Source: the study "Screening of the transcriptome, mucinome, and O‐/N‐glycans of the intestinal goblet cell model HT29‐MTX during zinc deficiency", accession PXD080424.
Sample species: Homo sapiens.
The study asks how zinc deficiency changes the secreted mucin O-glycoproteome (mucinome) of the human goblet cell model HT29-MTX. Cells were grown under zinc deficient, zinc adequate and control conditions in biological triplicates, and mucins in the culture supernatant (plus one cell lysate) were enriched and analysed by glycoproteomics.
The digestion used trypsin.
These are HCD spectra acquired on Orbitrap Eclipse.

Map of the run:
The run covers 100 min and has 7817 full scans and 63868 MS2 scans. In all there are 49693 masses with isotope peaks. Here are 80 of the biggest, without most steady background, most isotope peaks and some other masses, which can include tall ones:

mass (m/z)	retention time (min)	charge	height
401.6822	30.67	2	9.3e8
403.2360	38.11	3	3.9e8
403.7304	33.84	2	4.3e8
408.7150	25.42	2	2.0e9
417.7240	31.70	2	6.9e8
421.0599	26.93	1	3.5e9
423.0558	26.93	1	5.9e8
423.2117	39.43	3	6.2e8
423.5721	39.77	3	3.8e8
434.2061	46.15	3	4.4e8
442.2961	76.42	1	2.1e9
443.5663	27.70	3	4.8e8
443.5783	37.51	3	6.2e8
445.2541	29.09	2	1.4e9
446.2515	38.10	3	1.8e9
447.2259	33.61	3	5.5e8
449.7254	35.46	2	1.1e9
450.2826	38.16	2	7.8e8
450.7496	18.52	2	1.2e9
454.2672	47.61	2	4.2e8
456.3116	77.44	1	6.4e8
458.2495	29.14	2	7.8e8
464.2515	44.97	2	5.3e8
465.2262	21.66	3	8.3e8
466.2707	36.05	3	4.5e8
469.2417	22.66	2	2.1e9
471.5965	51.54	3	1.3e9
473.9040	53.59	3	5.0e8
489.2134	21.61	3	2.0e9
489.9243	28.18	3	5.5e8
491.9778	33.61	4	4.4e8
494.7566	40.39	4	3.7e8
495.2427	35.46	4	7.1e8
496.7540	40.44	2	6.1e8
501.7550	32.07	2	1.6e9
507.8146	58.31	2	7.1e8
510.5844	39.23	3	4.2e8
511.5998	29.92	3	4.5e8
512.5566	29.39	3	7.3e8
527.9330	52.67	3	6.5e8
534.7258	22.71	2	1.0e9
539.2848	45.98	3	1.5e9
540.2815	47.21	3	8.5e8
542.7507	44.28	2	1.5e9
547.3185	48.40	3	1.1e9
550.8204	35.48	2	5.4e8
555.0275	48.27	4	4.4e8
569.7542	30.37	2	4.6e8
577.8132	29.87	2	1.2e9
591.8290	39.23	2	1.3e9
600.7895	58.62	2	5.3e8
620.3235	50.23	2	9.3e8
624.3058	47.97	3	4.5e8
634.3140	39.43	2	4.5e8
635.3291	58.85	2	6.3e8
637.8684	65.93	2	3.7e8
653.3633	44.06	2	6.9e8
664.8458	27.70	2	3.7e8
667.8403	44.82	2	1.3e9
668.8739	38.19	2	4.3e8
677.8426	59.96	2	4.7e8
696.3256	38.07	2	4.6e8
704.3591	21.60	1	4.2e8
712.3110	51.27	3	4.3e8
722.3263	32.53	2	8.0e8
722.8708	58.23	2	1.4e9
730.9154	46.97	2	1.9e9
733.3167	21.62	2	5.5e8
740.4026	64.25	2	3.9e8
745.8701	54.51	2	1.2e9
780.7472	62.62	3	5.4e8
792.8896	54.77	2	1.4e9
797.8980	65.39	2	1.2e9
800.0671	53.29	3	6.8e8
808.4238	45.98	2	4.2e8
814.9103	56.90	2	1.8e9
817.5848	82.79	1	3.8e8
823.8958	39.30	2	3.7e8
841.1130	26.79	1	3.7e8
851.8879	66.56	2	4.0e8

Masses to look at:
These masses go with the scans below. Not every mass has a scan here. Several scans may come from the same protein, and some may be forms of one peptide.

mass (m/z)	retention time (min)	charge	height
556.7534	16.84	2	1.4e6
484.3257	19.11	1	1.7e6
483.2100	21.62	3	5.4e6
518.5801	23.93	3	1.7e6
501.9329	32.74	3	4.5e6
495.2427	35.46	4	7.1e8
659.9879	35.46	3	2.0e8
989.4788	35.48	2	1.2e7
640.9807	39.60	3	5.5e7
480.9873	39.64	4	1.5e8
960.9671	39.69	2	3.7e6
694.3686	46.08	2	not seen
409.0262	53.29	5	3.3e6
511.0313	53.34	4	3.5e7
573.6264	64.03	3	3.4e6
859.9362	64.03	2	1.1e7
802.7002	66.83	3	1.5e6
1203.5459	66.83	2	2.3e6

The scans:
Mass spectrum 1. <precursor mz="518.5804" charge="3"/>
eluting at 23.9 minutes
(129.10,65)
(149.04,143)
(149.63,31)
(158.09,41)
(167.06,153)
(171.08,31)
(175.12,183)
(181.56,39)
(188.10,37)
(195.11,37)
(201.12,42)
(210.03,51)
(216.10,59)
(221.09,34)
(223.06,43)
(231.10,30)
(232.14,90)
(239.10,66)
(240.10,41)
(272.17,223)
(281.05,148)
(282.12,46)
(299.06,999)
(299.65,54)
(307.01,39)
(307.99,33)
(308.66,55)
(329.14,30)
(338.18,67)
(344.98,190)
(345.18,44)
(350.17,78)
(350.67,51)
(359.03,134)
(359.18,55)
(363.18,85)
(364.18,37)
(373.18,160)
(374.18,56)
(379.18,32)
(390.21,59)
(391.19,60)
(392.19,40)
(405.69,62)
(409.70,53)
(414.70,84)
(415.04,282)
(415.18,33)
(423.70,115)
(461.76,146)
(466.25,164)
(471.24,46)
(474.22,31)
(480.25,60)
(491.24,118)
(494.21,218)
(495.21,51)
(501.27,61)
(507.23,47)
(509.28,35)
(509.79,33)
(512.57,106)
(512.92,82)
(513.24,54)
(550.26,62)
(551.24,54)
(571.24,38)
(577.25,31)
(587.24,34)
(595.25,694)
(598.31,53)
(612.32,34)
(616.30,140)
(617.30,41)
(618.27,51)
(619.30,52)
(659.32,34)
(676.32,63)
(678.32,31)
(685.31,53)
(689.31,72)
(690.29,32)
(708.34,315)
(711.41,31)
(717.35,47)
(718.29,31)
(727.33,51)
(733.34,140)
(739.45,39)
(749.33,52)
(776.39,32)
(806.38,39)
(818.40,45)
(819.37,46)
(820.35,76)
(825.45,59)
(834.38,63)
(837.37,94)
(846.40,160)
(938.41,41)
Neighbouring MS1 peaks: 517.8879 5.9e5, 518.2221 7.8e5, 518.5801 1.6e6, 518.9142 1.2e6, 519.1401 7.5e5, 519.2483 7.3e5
Peak assignments:
* 175.12 = y1 +R
* 391.19 = y3 +SE
* 494.21 = y4 +C
* 595.25 = y5 +T
* 708.34 = y6 +I
* 837.37 = y7 +E
* 373.18 = b3 +RTD
* 616.30 = b5 +KD
* 308.66 = b5++
* 717.35 = b6 +T
* 359.18 = b6++
* 846.40 = b7 +E
* 423.70 = b7++
* 480.25 = b8++ +I
* 158.09 = y1-NH3
* 577.25 = y5-H2O
* 819.37 = y7-H2O
* 820.35 = y7-NH3
* 299.65 = b5-H2O++
* 350.17 = b6-H2O++
* 350.67 = b6-NH3++
* 414.70 = b7-H2O++
* 415.18 = b7-NH3++
* 471.24 = b8-H2O++
* 345.18 = a3
* 818.40 = a7
* 512.57 = prec-H2O+++
* 474.22 = KDTE internal
Top candidate: RTDKDTEITCSER - near certain
Source protein: Epithelial cell adhesion molecule (EPCAM, P16422)

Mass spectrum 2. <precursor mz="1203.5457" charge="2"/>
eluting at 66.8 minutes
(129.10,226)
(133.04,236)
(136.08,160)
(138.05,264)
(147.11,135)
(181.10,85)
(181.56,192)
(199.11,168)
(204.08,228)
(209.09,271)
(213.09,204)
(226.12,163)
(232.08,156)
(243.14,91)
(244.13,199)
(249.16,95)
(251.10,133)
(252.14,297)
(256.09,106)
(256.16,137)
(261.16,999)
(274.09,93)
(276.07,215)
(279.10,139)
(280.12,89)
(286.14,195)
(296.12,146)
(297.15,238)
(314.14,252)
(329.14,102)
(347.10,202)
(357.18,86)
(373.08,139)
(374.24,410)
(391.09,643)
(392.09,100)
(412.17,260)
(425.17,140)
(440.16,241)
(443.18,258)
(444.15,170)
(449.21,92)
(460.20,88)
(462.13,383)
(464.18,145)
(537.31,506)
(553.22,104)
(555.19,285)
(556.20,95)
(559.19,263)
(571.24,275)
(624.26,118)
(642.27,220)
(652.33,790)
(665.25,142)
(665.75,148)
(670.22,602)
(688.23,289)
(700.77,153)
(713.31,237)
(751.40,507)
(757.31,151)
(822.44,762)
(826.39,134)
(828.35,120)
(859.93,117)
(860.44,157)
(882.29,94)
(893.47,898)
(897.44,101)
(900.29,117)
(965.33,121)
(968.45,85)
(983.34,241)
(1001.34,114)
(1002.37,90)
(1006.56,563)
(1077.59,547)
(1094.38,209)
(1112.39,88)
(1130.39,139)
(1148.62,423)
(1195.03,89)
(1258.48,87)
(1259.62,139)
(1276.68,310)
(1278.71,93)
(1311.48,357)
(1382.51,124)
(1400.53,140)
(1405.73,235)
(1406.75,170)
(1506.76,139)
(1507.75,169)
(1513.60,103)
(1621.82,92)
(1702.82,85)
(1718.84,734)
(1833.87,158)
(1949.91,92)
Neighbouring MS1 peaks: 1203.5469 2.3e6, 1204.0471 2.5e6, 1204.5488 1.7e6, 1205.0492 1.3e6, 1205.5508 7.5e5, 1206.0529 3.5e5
Peak assignments:
* 147.11 = y1 +K
* 261.16 = y2 +N
* 374.24 = y3 +I
* 537.31 = y4 +Y
* 652.33 = y5 +D
* 751.40 = y6 +V
* 822.44 = y7 +A
* 893.47 = y8 +A
* 1006.56 = y9 +L
* 1077.59 = y10 +A
* 1148.62 = y11 +A
* 1276.68 = y12 +Q
* 1405.73 = y13 +E
* 1506.76 = y14 +T
* 1621.82 = y15 +D
* 1718.84 = y16 +P
* 859.93 = y16++
* 1833.87 = y17 +D
* 688.23 = b6
* 900.29 = b8 +PD
* 1001.34 = b9 +T
* 1130.39 = b10 +E
* 1400.53 = b13 +QAA
* 1513.60 = b14 +L
* 129.10 = y1-H2O
* 243.14 = y2-H2O
* 244.13 = y2-NH3
* 209.09 = b2-H2O
* 280.12 = b3-H2O
* 440.16 = b4-H2O
* 555.19 = b5-H2O
* 670.22 = b6-H2O
* 882.29 = b8-H2O
* 983.34 = b9-H2O
* 1112.39 = b10-H2O
* 1311.48 = b12-H2O
* 1382.51 = b13-H2O
* 199.11 = a2
* 1195.03 = prec-NH3++
* 213.09 = DP internal
* 232.08 = AC[Carbamidomethyl] internal
* 251.10 = DY-CO internal
* 256.16 = AAL internal
* 276.07 = C[Carbamidomethyl]D internal
* 279.10 = DY internal
* 286.14 = AVD internal
* 296.12 = PDT-H2O internal
* 314.14 = PDT internal
* 347.10 = AC[Carbamidomethyl]D internal
* 391.09 = C[Carbamidomethyl]DD internal
* 443.18 = PDTE internal
* 444.15 = PAC[Carbamidomethyl]D internal
* 462.13 = AC[Carbamidomethyl]DD internal
* 571.24 = PDTEQ internal
* 133.04 = Imm-C(cam)
* 136.08 = Imm-Y
* 860.44 = y16++ isotope
Top candidate: EPAC[Carbamidomethyl]DDPDTEQAALAAVDYINK - near certain
Source protein: Alpha-2-HS-glycoprotein (AHSG, P12763, Bos taurus), a common contaminant

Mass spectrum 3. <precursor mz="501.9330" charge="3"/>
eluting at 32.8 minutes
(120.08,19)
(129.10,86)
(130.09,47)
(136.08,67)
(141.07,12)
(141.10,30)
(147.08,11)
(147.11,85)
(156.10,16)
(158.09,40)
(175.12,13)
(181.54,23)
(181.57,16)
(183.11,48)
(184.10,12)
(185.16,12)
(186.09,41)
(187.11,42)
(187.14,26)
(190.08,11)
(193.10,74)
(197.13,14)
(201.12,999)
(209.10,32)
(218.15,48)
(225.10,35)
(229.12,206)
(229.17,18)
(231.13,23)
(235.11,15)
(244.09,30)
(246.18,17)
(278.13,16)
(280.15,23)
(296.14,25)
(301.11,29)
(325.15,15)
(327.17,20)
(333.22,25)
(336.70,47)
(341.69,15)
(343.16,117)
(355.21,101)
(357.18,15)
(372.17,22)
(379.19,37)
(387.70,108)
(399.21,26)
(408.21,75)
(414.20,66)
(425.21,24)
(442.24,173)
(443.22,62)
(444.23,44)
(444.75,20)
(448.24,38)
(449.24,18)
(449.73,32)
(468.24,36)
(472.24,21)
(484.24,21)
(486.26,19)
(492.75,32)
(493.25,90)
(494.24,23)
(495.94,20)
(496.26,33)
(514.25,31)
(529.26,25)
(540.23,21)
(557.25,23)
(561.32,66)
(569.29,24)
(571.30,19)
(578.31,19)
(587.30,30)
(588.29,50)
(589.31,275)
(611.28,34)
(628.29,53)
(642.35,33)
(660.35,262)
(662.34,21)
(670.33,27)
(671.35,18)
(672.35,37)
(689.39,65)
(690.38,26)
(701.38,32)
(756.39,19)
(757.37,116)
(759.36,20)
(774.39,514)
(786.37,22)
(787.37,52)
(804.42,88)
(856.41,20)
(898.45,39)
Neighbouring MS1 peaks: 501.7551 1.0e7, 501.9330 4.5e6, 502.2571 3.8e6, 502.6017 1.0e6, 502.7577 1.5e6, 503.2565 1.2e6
Peak assignments:
* 147.11 = y1 +K
* 246.18 = y2 +V
* 333.22 = y3 +S
* 448.24 = y4 +D
* 561.32 = y5 +I
* 689.39 = y6 +Q
* 804.42 = y7 +N[Deamidated]
* 578.31 = y10++ +HTL
* 642.35 = y11++ +K
* 486.26 = b4
* 587.30 = b5 +T
* 408.21 = b7++ +LN[Deamidated]
* 472.24 = b8++ +Q
* 129.10 = y1-H2O
* 130.09 = y1-NH3
* 672.35 = y6-NH3
* 787.37 = y7-NH3
* 468.24 = b4-H2O
* 569.29 = b5-H2O
* 341.69 = b6-H2O++
* 399.21 = b7-H2O++
* 670.33 = b12-H2O++
* 193.10 = a2
* 495.94 = prec-H2O+++
* 496.26 = prec-NH3+++
* 136.08 = Imm-Y
Top candidate: GYKHTLN[Deamidated]QIDSVK - near certain
Source protein: Alpha-2-HS-glycoprotein (AHSG, P12763, Bos taurus), a common contaminant

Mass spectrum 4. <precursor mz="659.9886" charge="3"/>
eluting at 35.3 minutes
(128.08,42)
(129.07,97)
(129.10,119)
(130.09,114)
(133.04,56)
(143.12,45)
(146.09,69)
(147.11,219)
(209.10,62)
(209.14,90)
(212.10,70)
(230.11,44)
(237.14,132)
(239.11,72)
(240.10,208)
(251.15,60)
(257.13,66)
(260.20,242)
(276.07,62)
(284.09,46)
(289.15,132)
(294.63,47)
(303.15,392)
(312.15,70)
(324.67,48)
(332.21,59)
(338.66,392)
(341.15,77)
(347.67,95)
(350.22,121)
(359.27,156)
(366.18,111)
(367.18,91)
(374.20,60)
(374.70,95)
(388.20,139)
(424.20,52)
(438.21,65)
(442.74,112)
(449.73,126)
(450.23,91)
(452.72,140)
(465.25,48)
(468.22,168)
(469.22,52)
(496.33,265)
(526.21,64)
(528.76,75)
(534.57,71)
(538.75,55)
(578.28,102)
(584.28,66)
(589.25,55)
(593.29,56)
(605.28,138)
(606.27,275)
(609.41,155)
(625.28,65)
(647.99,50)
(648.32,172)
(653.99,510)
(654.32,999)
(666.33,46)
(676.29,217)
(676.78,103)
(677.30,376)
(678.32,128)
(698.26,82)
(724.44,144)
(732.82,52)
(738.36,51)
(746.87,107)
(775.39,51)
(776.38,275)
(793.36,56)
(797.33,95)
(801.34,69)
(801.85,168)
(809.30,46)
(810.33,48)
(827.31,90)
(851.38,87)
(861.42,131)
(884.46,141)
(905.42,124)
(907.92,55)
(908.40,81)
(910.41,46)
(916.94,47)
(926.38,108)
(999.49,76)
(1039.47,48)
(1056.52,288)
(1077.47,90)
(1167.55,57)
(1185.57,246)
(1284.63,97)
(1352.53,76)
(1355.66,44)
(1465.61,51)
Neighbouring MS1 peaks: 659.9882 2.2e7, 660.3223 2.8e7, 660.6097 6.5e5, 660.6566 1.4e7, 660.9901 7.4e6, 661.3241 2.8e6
Peak assignments:
* 147.11 = y1 +K
* 260.20 = y2 +L
* 359.27 = y3 +V
* 496.33 = y4 +H
* 609.41 = y5 +I
* 724.44 = y6 +D
* 884.46 = y7 +C[Carbamidomethyl]
* 442.74 = y7++
* 999.49 = y8 +D
* 1056.52 = y9 +G
* 528.76 = y9++
* 1185.57 = y10 +E
* 593.29 = y10++
* 1284.63 = y11 +V
* 1355.66 = y12 +A
* 746.87 = y13++ +H
* 861.42 = y15++ +TQ
* 257.13 = b2 +QQ
* 312.15 = b5++ +TQH
* 347.67 = b6++ +A
* 129.10 = y1-H2O
* 130.09 = y1-NH3
* 1167.55 = y10-H2O
* 584.28 = y10-H2O++
* 738.36 = y13-NH3++
* 916.94 = y16-NH3++
* 239.11 = b2-H2O
* 240.10 = b2-NH3
* 341.15 = b3-NH3
* 468.22 = b4-H2O
* 605.28 = b5-H2O
* 606.27 = b5-NH3
* 303.15 = b5-H2O++
* 677.30 = b6-NH3
* 338.66 = b6-H2O++
* 775.39 = b7-H2O
* 776.38 = b7-NH3
* 388.20 = b7-H2O++
* 905.42 = b8-NH3
* 452.72 = b8-H2O++
* 1077.47 = b10-NH3
* 538.75 = b10-H2O++
* 1352.53 = b12-NH3
* 676.78 = b12-NH3++
* 1465.61 = b13-NH3
* 732.82 = b13-H2O++
* 801.34 = b14-H2O++
* 801.85 = b14-NH3++
* 851.38 = b15-NH3++
* 907.92 = b16-NH3++
* 653.99 = prec-H2O+++
* 654.32 = prec-NH3+++
* 209.10 = HA internal
* 209.14 = HV-CO internal
* 212.10 = QT-H2O internal
* 230.11 = QT internal
* 237.14 = HV internal
* 251.15 = IH internal
* 276.07 = DC[Carbamidomethyl] internal
* 350.22 = IHV internal
* 366.18 = DIH internal
* 367.18 = TQH internal
* 438.21 = TQHA internal
* 465.25 = DIHV internal
* 526.21 = C[Carbamidomethyl]DIH internal
* 133.04 = Imm-C(cam)
Top candidate: QQTQHAVEGDC[Carbamidomethyl]DIHVLK - near certain
Source protein: Alpha-2-HS-glycoprotein (AHSG, P12763, Bos taurus), a common contaminant

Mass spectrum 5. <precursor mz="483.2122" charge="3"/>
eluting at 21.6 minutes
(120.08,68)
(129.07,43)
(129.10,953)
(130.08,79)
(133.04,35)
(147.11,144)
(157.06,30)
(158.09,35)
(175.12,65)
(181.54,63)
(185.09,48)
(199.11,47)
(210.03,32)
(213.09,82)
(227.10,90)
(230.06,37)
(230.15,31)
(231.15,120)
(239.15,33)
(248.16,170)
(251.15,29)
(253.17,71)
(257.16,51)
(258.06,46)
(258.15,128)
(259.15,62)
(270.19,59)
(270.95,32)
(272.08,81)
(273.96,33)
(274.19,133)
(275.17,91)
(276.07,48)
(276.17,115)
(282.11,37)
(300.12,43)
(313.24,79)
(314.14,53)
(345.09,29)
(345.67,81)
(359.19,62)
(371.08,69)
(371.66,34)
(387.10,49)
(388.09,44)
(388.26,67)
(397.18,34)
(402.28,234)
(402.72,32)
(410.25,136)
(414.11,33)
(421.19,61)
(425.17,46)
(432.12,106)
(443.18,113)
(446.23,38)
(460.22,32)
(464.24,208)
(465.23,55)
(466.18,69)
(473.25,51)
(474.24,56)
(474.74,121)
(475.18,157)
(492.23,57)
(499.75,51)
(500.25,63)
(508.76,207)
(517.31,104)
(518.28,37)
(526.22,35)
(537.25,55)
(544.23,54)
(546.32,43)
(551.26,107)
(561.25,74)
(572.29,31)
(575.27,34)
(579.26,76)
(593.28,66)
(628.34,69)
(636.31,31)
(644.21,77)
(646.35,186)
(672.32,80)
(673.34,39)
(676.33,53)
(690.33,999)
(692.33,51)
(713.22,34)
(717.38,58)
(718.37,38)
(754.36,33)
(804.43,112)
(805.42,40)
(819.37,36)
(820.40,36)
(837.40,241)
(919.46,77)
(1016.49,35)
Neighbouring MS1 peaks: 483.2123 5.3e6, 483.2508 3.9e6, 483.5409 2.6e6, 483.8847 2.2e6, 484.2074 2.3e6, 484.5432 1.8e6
Peak assignments:
* 147.11 = y1 +K
* 402.28 = y3 +VR
* 517.31 = y4 +D
* 646.35 = y5 +E
* 717.38 = y6 +A
* 359.19 = y6++
* 804.43 = y7 +S
* 402.72 = y7++
* 919.46 = y8 +D
* 460.22 = y8++
* 1016.49 = y9 +P
* 508.76 = y9++
* 345.09 = b3 +C[Carbamidomethyl]D[Dehydrated]S
* 432.12 = b4 +S
* 644.21 = b6 +PD
* 129.10 = y1-H2O
* 130.08 = y1-NH3
* 628.34 = y5-H2O
* 499.75 = y9-H2O++
* 500.25 = y9-NH3++
* 414.11 = b4-H2O
* 713.22 = b7-H2O
* 133.04 = a1
* 230.06 = a2
Top candidate: C[Carbamidomethyl]D[Dehydrated]SSPDSAEDVRK - toss-up; or C[Carbamidomethyl]DSS[Dehydrated]PDSAEDVRK - long shot; or C[Carbamidomethyl]DS[Dehydrated]SPDSAEDVRK - long shot
Source protein: Alpha-2-HS-glycoprotein (AHSG, P12763, Bos taurus), a common contaminant

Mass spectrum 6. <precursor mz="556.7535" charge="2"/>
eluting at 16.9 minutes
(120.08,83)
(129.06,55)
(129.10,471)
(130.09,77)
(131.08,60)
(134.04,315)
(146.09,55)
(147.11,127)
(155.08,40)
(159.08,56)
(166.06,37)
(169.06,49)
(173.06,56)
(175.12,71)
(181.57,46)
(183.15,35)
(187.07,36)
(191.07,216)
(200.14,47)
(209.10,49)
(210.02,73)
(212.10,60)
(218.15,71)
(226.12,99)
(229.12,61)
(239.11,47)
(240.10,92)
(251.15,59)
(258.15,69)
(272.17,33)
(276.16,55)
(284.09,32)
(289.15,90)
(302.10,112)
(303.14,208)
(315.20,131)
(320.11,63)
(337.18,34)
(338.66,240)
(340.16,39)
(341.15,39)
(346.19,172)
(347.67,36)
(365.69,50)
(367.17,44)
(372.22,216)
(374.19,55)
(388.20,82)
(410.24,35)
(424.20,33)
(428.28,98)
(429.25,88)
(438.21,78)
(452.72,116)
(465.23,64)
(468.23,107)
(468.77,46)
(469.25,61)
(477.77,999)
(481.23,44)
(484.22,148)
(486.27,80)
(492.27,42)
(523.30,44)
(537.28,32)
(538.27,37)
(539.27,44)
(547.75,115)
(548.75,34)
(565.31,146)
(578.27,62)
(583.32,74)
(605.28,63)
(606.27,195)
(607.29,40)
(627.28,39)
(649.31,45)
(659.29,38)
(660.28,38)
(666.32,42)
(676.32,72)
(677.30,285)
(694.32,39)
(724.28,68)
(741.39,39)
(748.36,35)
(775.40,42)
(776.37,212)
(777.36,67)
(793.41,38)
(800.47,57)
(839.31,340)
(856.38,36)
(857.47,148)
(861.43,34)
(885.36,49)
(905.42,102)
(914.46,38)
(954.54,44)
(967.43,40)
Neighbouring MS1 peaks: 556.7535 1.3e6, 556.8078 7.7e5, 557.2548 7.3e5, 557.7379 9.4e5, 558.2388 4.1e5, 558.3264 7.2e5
Against scan 4, the neutral mass is about 865.45 Da lighter. The peaks in common include that scan's b6++. Shifted by that mass: that scan's y8 to 134.04 (y1 here), y9 to 191.07 (y2 here), y10 to 320.11 (y3 here).
Peak assignments:
* 134.04 = y1 +D
* 191.07 = y2 +G
* 320.11 = y3 +E
* 627.28 = y6 +HAV
* 856.38 = y8 +TQ
* 694.32 = b6
* 347.67 = b6++
* 793.41 = b7 +V
* 173.06 = y2-H2O
* 302.10 = y3-H2O
* 239.11 = b2-H2O
* 240.10 = b2-NH3
* 340.16 = b3-H2O
* 341.15 = b3-NH3
* 605.28 = b5-H2O
* 606.27 = b5-NH3
* 303.14 = b5-H2O++
* 676.32 = b6-H2O
* 677.30 = b6-NH3
* 338.66 = b6-H2O++
* 775.40 = b7-H2O
* 776.37 = b7-NH3
* 388.20 = b7-H2O++
* 905.42 = b8-NH3
* 452.72 = b8-H2O++
* 481.23 = b9-H2O++
* 547.75 = prec-H2O++
* 367.17 = TQH internal
* 438.21 = TQHA internal
Top candidate: QQTQHAVEGD - near certain
Source protein: Alpha-2-HS-glycoprotein (AHSG, P12763, Bos taurus), a common contaminant

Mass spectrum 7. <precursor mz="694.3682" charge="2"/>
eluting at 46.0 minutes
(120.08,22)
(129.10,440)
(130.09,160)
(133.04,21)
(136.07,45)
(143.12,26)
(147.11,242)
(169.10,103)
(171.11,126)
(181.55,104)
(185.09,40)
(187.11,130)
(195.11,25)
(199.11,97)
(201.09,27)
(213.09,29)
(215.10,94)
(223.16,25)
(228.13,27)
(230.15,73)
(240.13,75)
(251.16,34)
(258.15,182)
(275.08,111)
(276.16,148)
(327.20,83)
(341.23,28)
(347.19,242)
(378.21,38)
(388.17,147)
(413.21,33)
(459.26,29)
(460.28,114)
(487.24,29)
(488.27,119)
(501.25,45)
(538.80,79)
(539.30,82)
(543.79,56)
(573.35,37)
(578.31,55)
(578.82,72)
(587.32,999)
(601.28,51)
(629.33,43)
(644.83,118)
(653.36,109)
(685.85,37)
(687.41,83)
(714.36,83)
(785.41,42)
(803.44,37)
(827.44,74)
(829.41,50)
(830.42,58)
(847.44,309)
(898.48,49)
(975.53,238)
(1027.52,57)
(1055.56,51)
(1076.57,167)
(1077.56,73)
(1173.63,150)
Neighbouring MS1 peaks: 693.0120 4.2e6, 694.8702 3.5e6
Peak assignments:
* 147.11 = y1 +K
* 276.16 = y2 +E
* 347.19 = y3 +A
* 460.28 = y4 +L
* 573.35 = y5 +L
* 687.41 = y6 +N
* 847.44 = y7 +C[Carbamidomethyl]
* 975.53 = y8 +K
* 488.27 = y8++
* 1076.57 = y9 +T
* 538.80 = y9++
* 1173.63 = y10 +P
* 587.32 = y10++
* 644.83 = y11++ +D
* 215.10 = b2 +VD
* 413.21 = b4 +PT
* 129.10 = y1-H2O
* 130.09 = y1-NH3
* 258.15 = y2-H2O
* 829.41 = y7-H2O
* 830.42 = y7-NH3
* 578.31 = y10-H2O++
* 187.11 = a2
* 685.85 = prec-NH3++
* 171.11 = PT-CO internal
* 185.09 = DP-CO internal
* 199.11 = PT internal
* 201.09 = AE internal
* 213.09 = DP internal
* 228.13 = NL internal
* 230.15 = TK internal
* 275.08 = C[Carbamidomethyl]N internal
* 327.20 = PTK internal
* 388.17 = C[Carbamidomethyl]NL internal
* 487.24 = PTKC[Carbamidomethyl] internal
* 601.28 = PTKC[Carbamidomethyl]N internal
* 539.30 = y9++ isotope
* 578.82 = y10-H2O++ isotope
Top candidate: VDPTKC[Carbamidomethyl]NLLAEK - near certain
Source protein: Alpha-2-HS-glycoprotein (AHSG, P12763, Bos taurus), a common contaminant

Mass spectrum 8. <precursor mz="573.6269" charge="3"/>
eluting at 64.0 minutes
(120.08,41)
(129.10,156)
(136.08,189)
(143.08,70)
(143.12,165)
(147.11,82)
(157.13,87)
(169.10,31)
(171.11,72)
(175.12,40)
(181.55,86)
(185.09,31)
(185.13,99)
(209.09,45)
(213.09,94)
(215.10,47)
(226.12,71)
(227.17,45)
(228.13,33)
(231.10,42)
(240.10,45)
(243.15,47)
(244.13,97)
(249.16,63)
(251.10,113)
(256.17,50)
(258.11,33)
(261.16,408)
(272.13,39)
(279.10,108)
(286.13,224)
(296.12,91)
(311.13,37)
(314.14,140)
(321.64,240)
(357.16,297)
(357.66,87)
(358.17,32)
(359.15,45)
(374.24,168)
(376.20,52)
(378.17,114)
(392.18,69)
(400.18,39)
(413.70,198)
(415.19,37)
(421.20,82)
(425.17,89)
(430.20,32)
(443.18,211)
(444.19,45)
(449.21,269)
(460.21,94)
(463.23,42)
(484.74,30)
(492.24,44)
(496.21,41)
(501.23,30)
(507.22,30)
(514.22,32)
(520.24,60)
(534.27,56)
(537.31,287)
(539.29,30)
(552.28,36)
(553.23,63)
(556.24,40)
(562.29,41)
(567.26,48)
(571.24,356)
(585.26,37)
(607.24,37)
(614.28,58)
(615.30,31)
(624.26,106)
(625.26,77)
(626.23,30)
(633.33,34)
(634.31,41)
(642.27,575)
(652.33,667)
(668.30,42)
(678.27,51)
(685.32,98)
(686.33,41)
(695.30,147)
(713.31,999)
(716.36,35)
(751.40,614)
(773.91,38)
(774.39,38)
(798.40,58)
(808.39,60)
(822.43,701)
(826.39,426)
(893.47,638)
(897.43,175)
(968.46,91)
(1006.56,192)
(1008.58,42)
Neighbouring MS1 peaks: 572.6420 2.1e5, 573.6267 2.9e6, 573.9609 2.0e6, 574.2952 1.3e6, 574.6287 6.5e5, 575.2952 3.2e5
Against scan 2, this peptide measures about 687.22 Da lighter. The peaks in common include that scan's y2, y3, y4, y5, y6, y7, y8 and y9. Moved by the same mass: scan 2's b10 to 443.18 (b4 here), b13 to 713.31 (b7 here), b14 to 826.39 (b8 here).
Peak assignments:
* 147.11 = y1 +K
* 261.16 = y2 +N
* 374.24 = y3 +I
* 537.31 = y4 +Y
* 652.33 = y5 +D
* 751.40 = y6 +V
* 376.20 = y6++
* 822.43 = y7 +A
* 893.47 = y8 +A
* 1006.56 = y9 +L
* 213.09 = b2 +PD
* 314.14 = b3 +T
* 443.18 = b4 +E
* 571.24 = b5 +Q
* 642.27 = b6 +A
* 713.31 = b7 +A
* 826.39 = b8 +L
* 897.43 = b9 +A
* 968.46 = b10 +A
* 129.10 = y1-H2O
* 243.15 = y2-H2O
* 244.13 = y2-NH3
* 634.31 = y5-H2O
* 296.12 = b3-H2O
* 425.17 = b4-H2O
* 553.23 = b5-H2O
* 624.26 = b6-H2O
* 695.30 = b7-H2O
* 808.39 = b8-H2O
* 185.09 = a2
* 415.19 = a4
* 685.32 = a7
* 798.40 = a8
* 143.08 = AA internal
* 143.12 = AV-CO internal
* 157.13 = AL-CO internal
* 171.11 = AV internal
* 185.13 = AL internal
* 215.10 = VD internal
* 228.13 = IN internal
* 231.10 = TE internal
* 240.10 = EQ-H2O internal
* 251.10 = DY-CO internal
* 256.17 = AAL internal
* 258.11 = EQ internal
* 279.10 = DY internal
* 378.17 = VDY internal
* 392.18 = DYI internal
* 400.18 = EQAA internal
* 136.08 = Imm-Y
Top candidate: PDTEQAALAAVDYINK - near certain
Source protein: Alpha-2-HS-glycoprotein (AHSG, P12763, Bos taurus), a common contaminant

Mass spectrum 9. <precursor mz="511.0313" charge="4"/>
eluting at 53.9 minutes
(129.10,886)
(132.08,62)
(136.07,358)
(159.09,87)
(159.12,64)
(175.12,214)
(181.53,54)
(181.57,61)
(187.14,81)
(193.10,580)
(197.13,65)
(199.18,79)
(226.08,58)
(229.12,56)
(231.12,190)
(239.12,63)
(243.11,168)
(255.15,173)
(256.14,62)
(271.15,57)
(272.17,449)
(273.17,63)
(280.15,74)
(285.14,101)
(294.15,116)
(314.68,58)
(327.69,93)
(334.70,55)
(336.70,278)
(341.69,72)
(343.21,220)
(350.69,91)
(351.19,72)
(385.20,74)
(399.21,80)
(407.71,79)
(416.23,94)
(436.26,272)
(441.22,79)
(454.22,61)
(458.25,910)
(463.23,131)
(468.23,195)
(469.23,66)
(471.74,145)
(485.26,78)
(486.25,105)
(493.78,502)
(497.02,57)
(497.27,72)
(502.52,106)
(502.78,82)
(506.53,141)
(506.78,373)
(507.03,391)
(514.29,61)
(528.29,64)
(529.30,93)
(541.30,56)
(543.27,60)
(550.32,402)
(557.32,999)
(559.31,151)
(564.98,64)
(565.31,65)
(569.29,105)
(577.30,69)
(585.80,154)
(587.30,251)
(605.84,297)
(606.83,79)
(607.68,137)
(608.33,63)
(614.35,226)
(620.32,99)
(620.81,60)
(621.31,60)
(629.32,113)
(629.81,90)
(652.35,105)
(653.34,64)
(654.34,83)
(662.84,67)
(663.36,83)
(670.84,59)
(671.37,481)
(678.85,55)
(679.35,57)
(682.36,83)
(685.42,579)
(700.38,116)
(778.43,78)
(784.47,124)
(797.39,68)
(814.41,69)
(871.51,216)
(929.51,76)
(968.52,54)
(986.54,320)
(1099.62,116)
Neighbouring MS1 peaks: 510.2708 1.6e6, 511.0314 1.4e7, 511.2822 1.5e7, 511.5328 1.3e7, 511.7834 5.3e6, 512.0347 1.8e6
Peak assignments:
* 175.12 = y1 +R
* 272.17 = y2 +P
* 458.25 = y3 +W
* 557.32 = y4 +V
* 685.42 = y5 +K
* 343.21 = y5++
* 784.47 = y6 +V
* 871.51 = y7 +S
* 436.26 = y7++
* 986.54 = y8 +D
* 493.78 = y8++
* 1099.62 = y9 +I
* 550.32 = y9++
* 614.35 = y10++ +Q
* 671.37 = y11++ +N
* 778.43 = y13++ +TL
* 564.98 = y14+++ +H
* 607.68 = y15+++ +K
* 486.25 = b4
* 587.30 = b5 +T
* 294.15 = b5++
* 700.38 = b6 +L
* 350.69 = b6++
* 814.41 = b7 +N
* 407.71 = b7++
* 471.74 = b8++ +Q
* 528.29 = b9++ +I
* 585.80 = b10++ +D
* 629.32 = b11++ +S
* 678.85 = b12++ +V
* 255.15 = y2-NH3
* 441.22 = y3-NH3
* 334.70 = y5-NH3++
* 968.52 = y8-H2O
* 485.26 = y8-NH3++
* 541.30 = y9-H2O++
* 605.84 = y10-NH3++
* 662.84 = y11-NH3++
* 468.23 = b4-H2O
* 569.29 = b5-H2O
* 682.36 = b6-H2O
* 341.69 = b6-H2O++
* 797.39 = b7-NH3
* 399.21 = b7-NH3++
* 463.23 = b8-NH3++
* 577.30 = b10-NH3++
* 620.32 = b11-H2O++
* 620.81 = b11-NH3++
* 193.10 = a2
* 506.53 = prec-H2O++++
* 506.78 = prec-NH3++++
* 229.12 = ID internal
* 239.12 = HT internal
* 243.11 = NQ internal
* 136.07 = Imm-Y
* 159.09 = Imm-W
* 507.03 = prec-NH3++++ isotope
* 621.31 = b11-NH3++ isotope
Top candidate: GYKHTLNQIDSVKVWPR - near certain
Source protein: Alpha-2-HS-glycoprotein (AHSG, P12763, Bos taurus), a common contaminant

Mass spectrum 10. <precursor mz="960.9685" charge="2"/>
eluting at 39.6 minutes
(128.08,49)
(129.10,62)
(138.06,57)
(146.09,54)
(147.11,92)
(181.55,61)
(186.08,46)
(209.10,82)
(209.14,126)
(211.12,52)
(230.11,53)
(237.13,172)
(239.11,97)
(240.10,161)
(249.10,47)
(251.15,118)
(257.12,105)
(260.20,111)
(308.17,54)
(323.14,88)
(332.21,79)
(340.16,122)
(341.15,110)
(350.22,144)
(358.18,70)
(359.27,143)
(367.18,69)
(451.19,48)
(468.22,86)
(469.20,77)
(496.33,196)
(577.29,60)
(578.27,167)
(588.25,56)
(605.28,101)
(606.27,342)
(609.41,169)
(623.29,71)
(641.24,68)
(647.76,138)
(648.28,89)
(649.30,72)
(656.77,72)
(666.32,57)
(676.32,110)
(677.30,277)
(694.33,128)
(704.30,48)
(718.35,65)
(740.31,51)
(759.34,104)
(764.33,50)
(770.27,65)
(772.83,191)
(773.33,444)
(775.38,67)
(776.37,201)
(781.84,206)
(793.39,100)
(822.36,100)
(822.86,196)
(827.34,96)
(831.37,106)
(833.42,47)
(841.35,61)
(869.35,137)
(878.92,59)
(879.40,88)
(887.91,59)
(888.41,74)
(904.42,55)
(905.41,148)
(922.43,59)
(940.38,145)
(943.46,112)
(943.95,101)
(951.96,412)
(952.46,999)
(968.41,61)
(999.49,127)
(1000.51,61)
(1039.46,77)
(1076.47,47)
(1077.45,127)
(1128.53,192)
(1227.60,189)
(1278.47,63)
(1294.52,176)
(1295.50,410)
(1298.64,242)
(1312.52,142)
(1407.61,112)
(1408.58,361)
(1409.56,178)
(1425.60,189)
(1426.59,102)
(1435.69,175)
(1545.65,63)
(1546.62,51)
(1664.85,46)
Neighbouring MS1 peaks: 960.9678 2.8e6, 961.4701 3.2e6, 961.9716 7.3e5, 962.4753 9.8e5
Relative to scan 4, this peptide measures about 57.02 Da lighter. The peaks in common include that scan's b2, y1, y2, y3, y4 and y5. Shifted by that mass, divided by the ion's charge: scan 4's y9 to 999.49, y10 to 1128.53, y11 to 1227.60, y12 to 1298.64, y13++ to 718.35.
Peak assignments:
* 147.11 = y1 +K
* 260.20 = y2 +L
* 359.27 = y3 +V
* 496.33 = y4 +H
* 609.41 = y5 +I
* 999.49 = y9
* 1128.53 = y10 +E
* 1227.60 = y11 +V
* 1298.64 = y12 +A
* 1435.69 = y13 +H
* 718.35 = y13++
* 257.12 = b2 +QQ
* 358.18 = b3 +T
* 623.29 = b5 +QH
* 694.33 = b6 +A
* 793.39 = b7 +V
* 922.43 = b8 +E
* 1312.52 = b12
* 656.77 = b12++
* 1425.60 = b13 +I
* 781.84 = b14++ +H
* 831.37 = b15++ +V
* 887.91 = b16++ +L
* 129.10 = y1-H2O
* 888.41 = y16-NH3++
* 239.11 = b2-H2O
* 240.10 = b2-NH3
* 340.16 = b3-H2O
* 341.15 = b3-NH3
* 468.22 = b4-H2O
* 469.20 = b4-NH3
* 605.28 = b5-H2O
* 606.27 = b5-NH3
* 676.32 = b6-H2O
* 677.30 = b6-NH3
* 775.38 = b7-H2O
* 776.37 = b7-NH3
* 904.42 = b8-H2O
* 905.41 = b8-NH3
* 1076.47 = b10-H2O
* 1077.45 = b10-NH3
* 1294.52 = b12-H2O
* 1295.50 = b12-NH3
* 647.76 = b12-H2O++
* 1407.61 = b13-H2O
* 1408.58 = b13-NH3
* 704.30 = b13-H2O++
* 1545.65 = b14-NH3
* 772.83 = b14-H2O++
* 773.33 = b14-NH3++
* 822.36 = b15-H2O++
* 822.86 = b15-NH3++
* 878.92 = b16-H2O++
* 879.40 = b16-NH3++
* 951.96 = prec-H2O++
* 952.46 = prec-NH3++
* 209.10 = HA internal
* 209.14 = HV-CO internal
* 230.11 = QT internal
* 237.13 = HV internal
* 251.15 = IH internal
* 308.17 = HAV internal
* 350.22 = IHV internal
Top candidate: QQTQHAVEGDCDIHVLK - near certain
Source protein: Alpha-2-HS-glycoprotein (AHSG, P12763, Bos taurus), a common contaminant

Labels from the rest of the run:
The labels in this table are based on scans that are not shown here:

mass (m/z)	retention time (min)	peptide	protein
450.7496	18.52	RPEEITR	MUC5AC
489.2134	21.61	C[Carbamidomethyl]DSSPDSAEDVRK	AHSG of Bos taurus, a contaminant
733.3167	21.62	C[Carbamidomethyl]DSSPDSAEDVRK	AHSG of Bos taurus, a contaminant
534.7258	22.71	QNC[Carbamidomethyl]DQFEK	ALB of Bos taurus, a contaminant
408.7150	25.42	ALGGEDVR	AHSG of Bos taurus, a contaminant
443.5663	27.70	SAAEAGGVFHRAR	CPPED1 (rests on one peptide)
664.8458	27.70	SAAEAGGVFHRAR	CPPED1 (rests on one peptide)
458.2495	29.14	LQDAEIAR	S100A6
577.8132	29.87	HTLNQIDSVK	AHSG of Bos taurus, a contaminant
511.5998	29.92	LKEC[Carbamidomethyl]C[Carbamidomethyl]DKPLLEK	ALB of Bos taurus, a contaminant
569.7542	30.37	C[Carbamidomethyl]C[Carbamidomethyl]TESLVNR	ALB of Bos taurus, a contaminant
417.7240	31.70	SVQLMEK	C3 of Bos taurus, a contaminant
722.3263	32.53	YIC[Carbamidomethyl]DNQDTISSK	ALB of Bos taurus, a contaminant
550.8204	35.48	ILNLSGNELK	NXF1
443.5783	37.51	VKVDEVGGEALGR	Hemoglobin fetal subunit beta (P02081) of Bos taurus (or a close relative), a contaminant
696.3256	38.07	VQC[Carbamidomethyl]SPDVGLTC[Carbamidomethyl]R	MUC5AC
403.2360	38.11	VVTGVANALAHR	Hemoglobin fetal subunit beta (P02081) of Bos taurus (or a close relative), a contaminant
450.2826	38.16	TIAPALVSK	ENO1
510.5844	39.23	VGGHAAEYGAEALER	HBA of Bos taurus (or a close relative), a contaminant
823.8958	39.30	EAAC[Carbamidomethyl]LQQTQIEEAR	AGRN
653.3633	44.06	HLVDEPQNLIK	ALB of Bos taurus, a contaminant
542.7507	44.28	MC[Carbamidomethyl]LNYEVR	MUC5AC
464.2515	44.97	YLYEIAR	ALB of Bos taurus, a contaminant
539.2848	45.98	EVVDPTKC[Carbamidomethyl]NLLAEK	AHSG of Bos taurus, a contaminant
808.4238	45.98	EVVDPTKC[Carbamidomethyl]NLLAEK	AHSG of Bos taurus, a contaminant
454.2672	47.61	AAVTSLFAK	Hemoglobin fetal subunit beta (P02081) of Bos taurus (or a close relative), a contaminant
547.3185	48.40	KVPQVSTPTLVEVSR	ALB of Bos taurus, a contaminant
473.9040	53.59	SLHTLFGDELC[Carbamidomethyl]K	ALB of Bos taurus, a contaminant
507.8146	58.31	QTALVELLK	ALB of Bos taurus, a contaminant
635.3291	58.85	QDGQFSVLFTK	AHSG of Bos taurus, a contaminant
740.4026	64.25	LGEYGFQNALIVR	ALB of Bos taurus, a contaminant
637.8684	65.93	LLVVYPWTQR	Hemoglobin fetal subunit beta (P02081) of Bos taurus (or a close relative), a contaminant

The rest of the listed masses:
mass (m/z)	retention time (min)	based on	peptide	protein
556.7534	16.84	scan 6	QQTQHAVEGD	AHSG of Bos taurus, a contaminant
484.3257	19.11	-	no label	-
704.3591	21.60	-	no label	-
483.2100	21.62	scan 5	C[Carbamidomethyl]D[Dehydrated]SSPDSAEDVRK (site uncertain)	AHSG of Bos taurus, a contaminant
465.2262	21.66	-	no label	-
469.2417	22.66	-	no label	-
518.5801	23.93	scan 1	RTDKDTEITCSER	EPCAM
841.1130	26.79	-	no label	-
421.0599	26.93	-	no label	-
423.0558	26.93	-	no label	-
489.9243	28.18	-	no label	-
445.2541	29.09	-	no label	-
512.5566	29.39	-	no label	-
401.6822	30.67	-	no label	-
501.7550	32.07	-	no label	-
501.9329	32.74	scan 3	GYKHTLN[Deamidated]QIDSVK	AHSG of Bos taurus, a contaminant
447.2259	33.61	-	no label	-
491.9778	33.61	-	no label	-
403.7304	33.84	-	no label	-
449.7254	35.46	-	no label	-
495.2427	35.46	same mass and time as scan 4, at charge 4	QQTQHAVEGDC[Carbamidomethyl]DIHVLK	AHSG of Bos taurus, a contaminant
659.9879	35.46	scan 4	QQTQHAVEGDC[Carbamidomethyl]DIHVLK	AHSG of Bos taurus, a contaminant
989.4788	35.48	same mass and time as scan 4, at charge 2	QQTQHAVEGDC[Carbamidomethyl]DIHVLK	AHSG of Bos taurus, a contaminant
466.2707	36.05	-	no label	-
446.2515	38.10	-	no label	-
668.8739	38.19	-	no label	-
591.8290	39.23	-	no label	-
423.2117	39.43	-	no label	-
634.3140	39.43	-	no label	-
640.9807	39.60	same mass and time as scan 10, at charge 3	QQTQHAVEGDCDIHVLK	AHSG of Bos taurus, a contaminant
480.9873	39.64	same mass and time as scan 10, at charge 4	QQTQHAVEGDCDIHVLK	AHSG of Bos taurus, a contaminant
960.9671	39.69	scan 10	QQTQHAVEGDCDIHVLK	AHSG of Bos taurus, a contaminant
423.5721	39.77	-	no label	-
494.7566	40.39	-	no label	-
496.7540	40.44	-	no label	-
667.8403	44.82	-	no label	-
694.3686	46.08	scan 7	VDPTKC[Carbamidomethyl]NLLAEK	AHSG of Bos taurus, a contaminant
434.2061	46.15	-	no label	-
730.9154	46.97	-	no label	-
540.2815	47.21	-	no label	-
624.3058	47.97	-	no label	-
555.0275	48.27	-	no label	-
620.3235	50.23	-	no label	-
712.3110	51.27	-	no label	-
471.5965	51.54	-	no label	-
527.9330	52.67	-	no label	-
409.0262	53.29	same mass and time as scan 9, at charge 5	GYKHTLNQIDSVKVWPR	AHSG of Bos taurus, a contaminant
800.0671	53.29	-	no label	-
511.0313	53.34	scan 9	GYKHTLNQIDSVKVWPR	AHSG of Bos taurus, a contaminant
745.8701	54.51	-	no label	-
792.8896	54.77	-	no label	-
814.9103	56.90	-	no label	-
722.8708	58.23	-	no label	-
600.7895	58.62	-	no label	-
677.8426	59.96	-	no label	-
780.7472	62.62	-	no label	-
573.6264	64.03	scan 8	PDTEQAALAAVDYINK	AHSG of Bos taurus, a contaminant
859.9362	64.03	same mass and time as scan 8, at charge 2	PDTEQAALAAVDYINK	AHSG of Bos taurus, a contaminant
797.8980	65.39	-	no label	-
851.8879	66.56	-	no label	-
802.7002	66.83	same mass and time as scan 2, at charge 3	EPAC[Carbamidomethyl]DDPDTEQAALAAVDYINK	AHSG of Bos taurus, a contaminant
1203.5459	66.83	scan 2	EPAC[Carbamidomethyl]DDPDTEQAALAAVDYINK	AHSG of Bos taurus, a contaminant
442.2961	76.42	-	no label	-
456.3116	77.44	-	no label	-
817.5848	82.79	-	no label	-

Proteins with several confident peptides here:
- Scans 2, 3, 4, 5, 6, 7, 8, 9 and 10: 8 peptides of Alpha-2-HS-glycoprotein (AHSG, P12763, Bos taurus), a common contaminant. These scans cover residues 29-50, 55-71, 104-120, 132-144 and 214-225 of its 359 residues.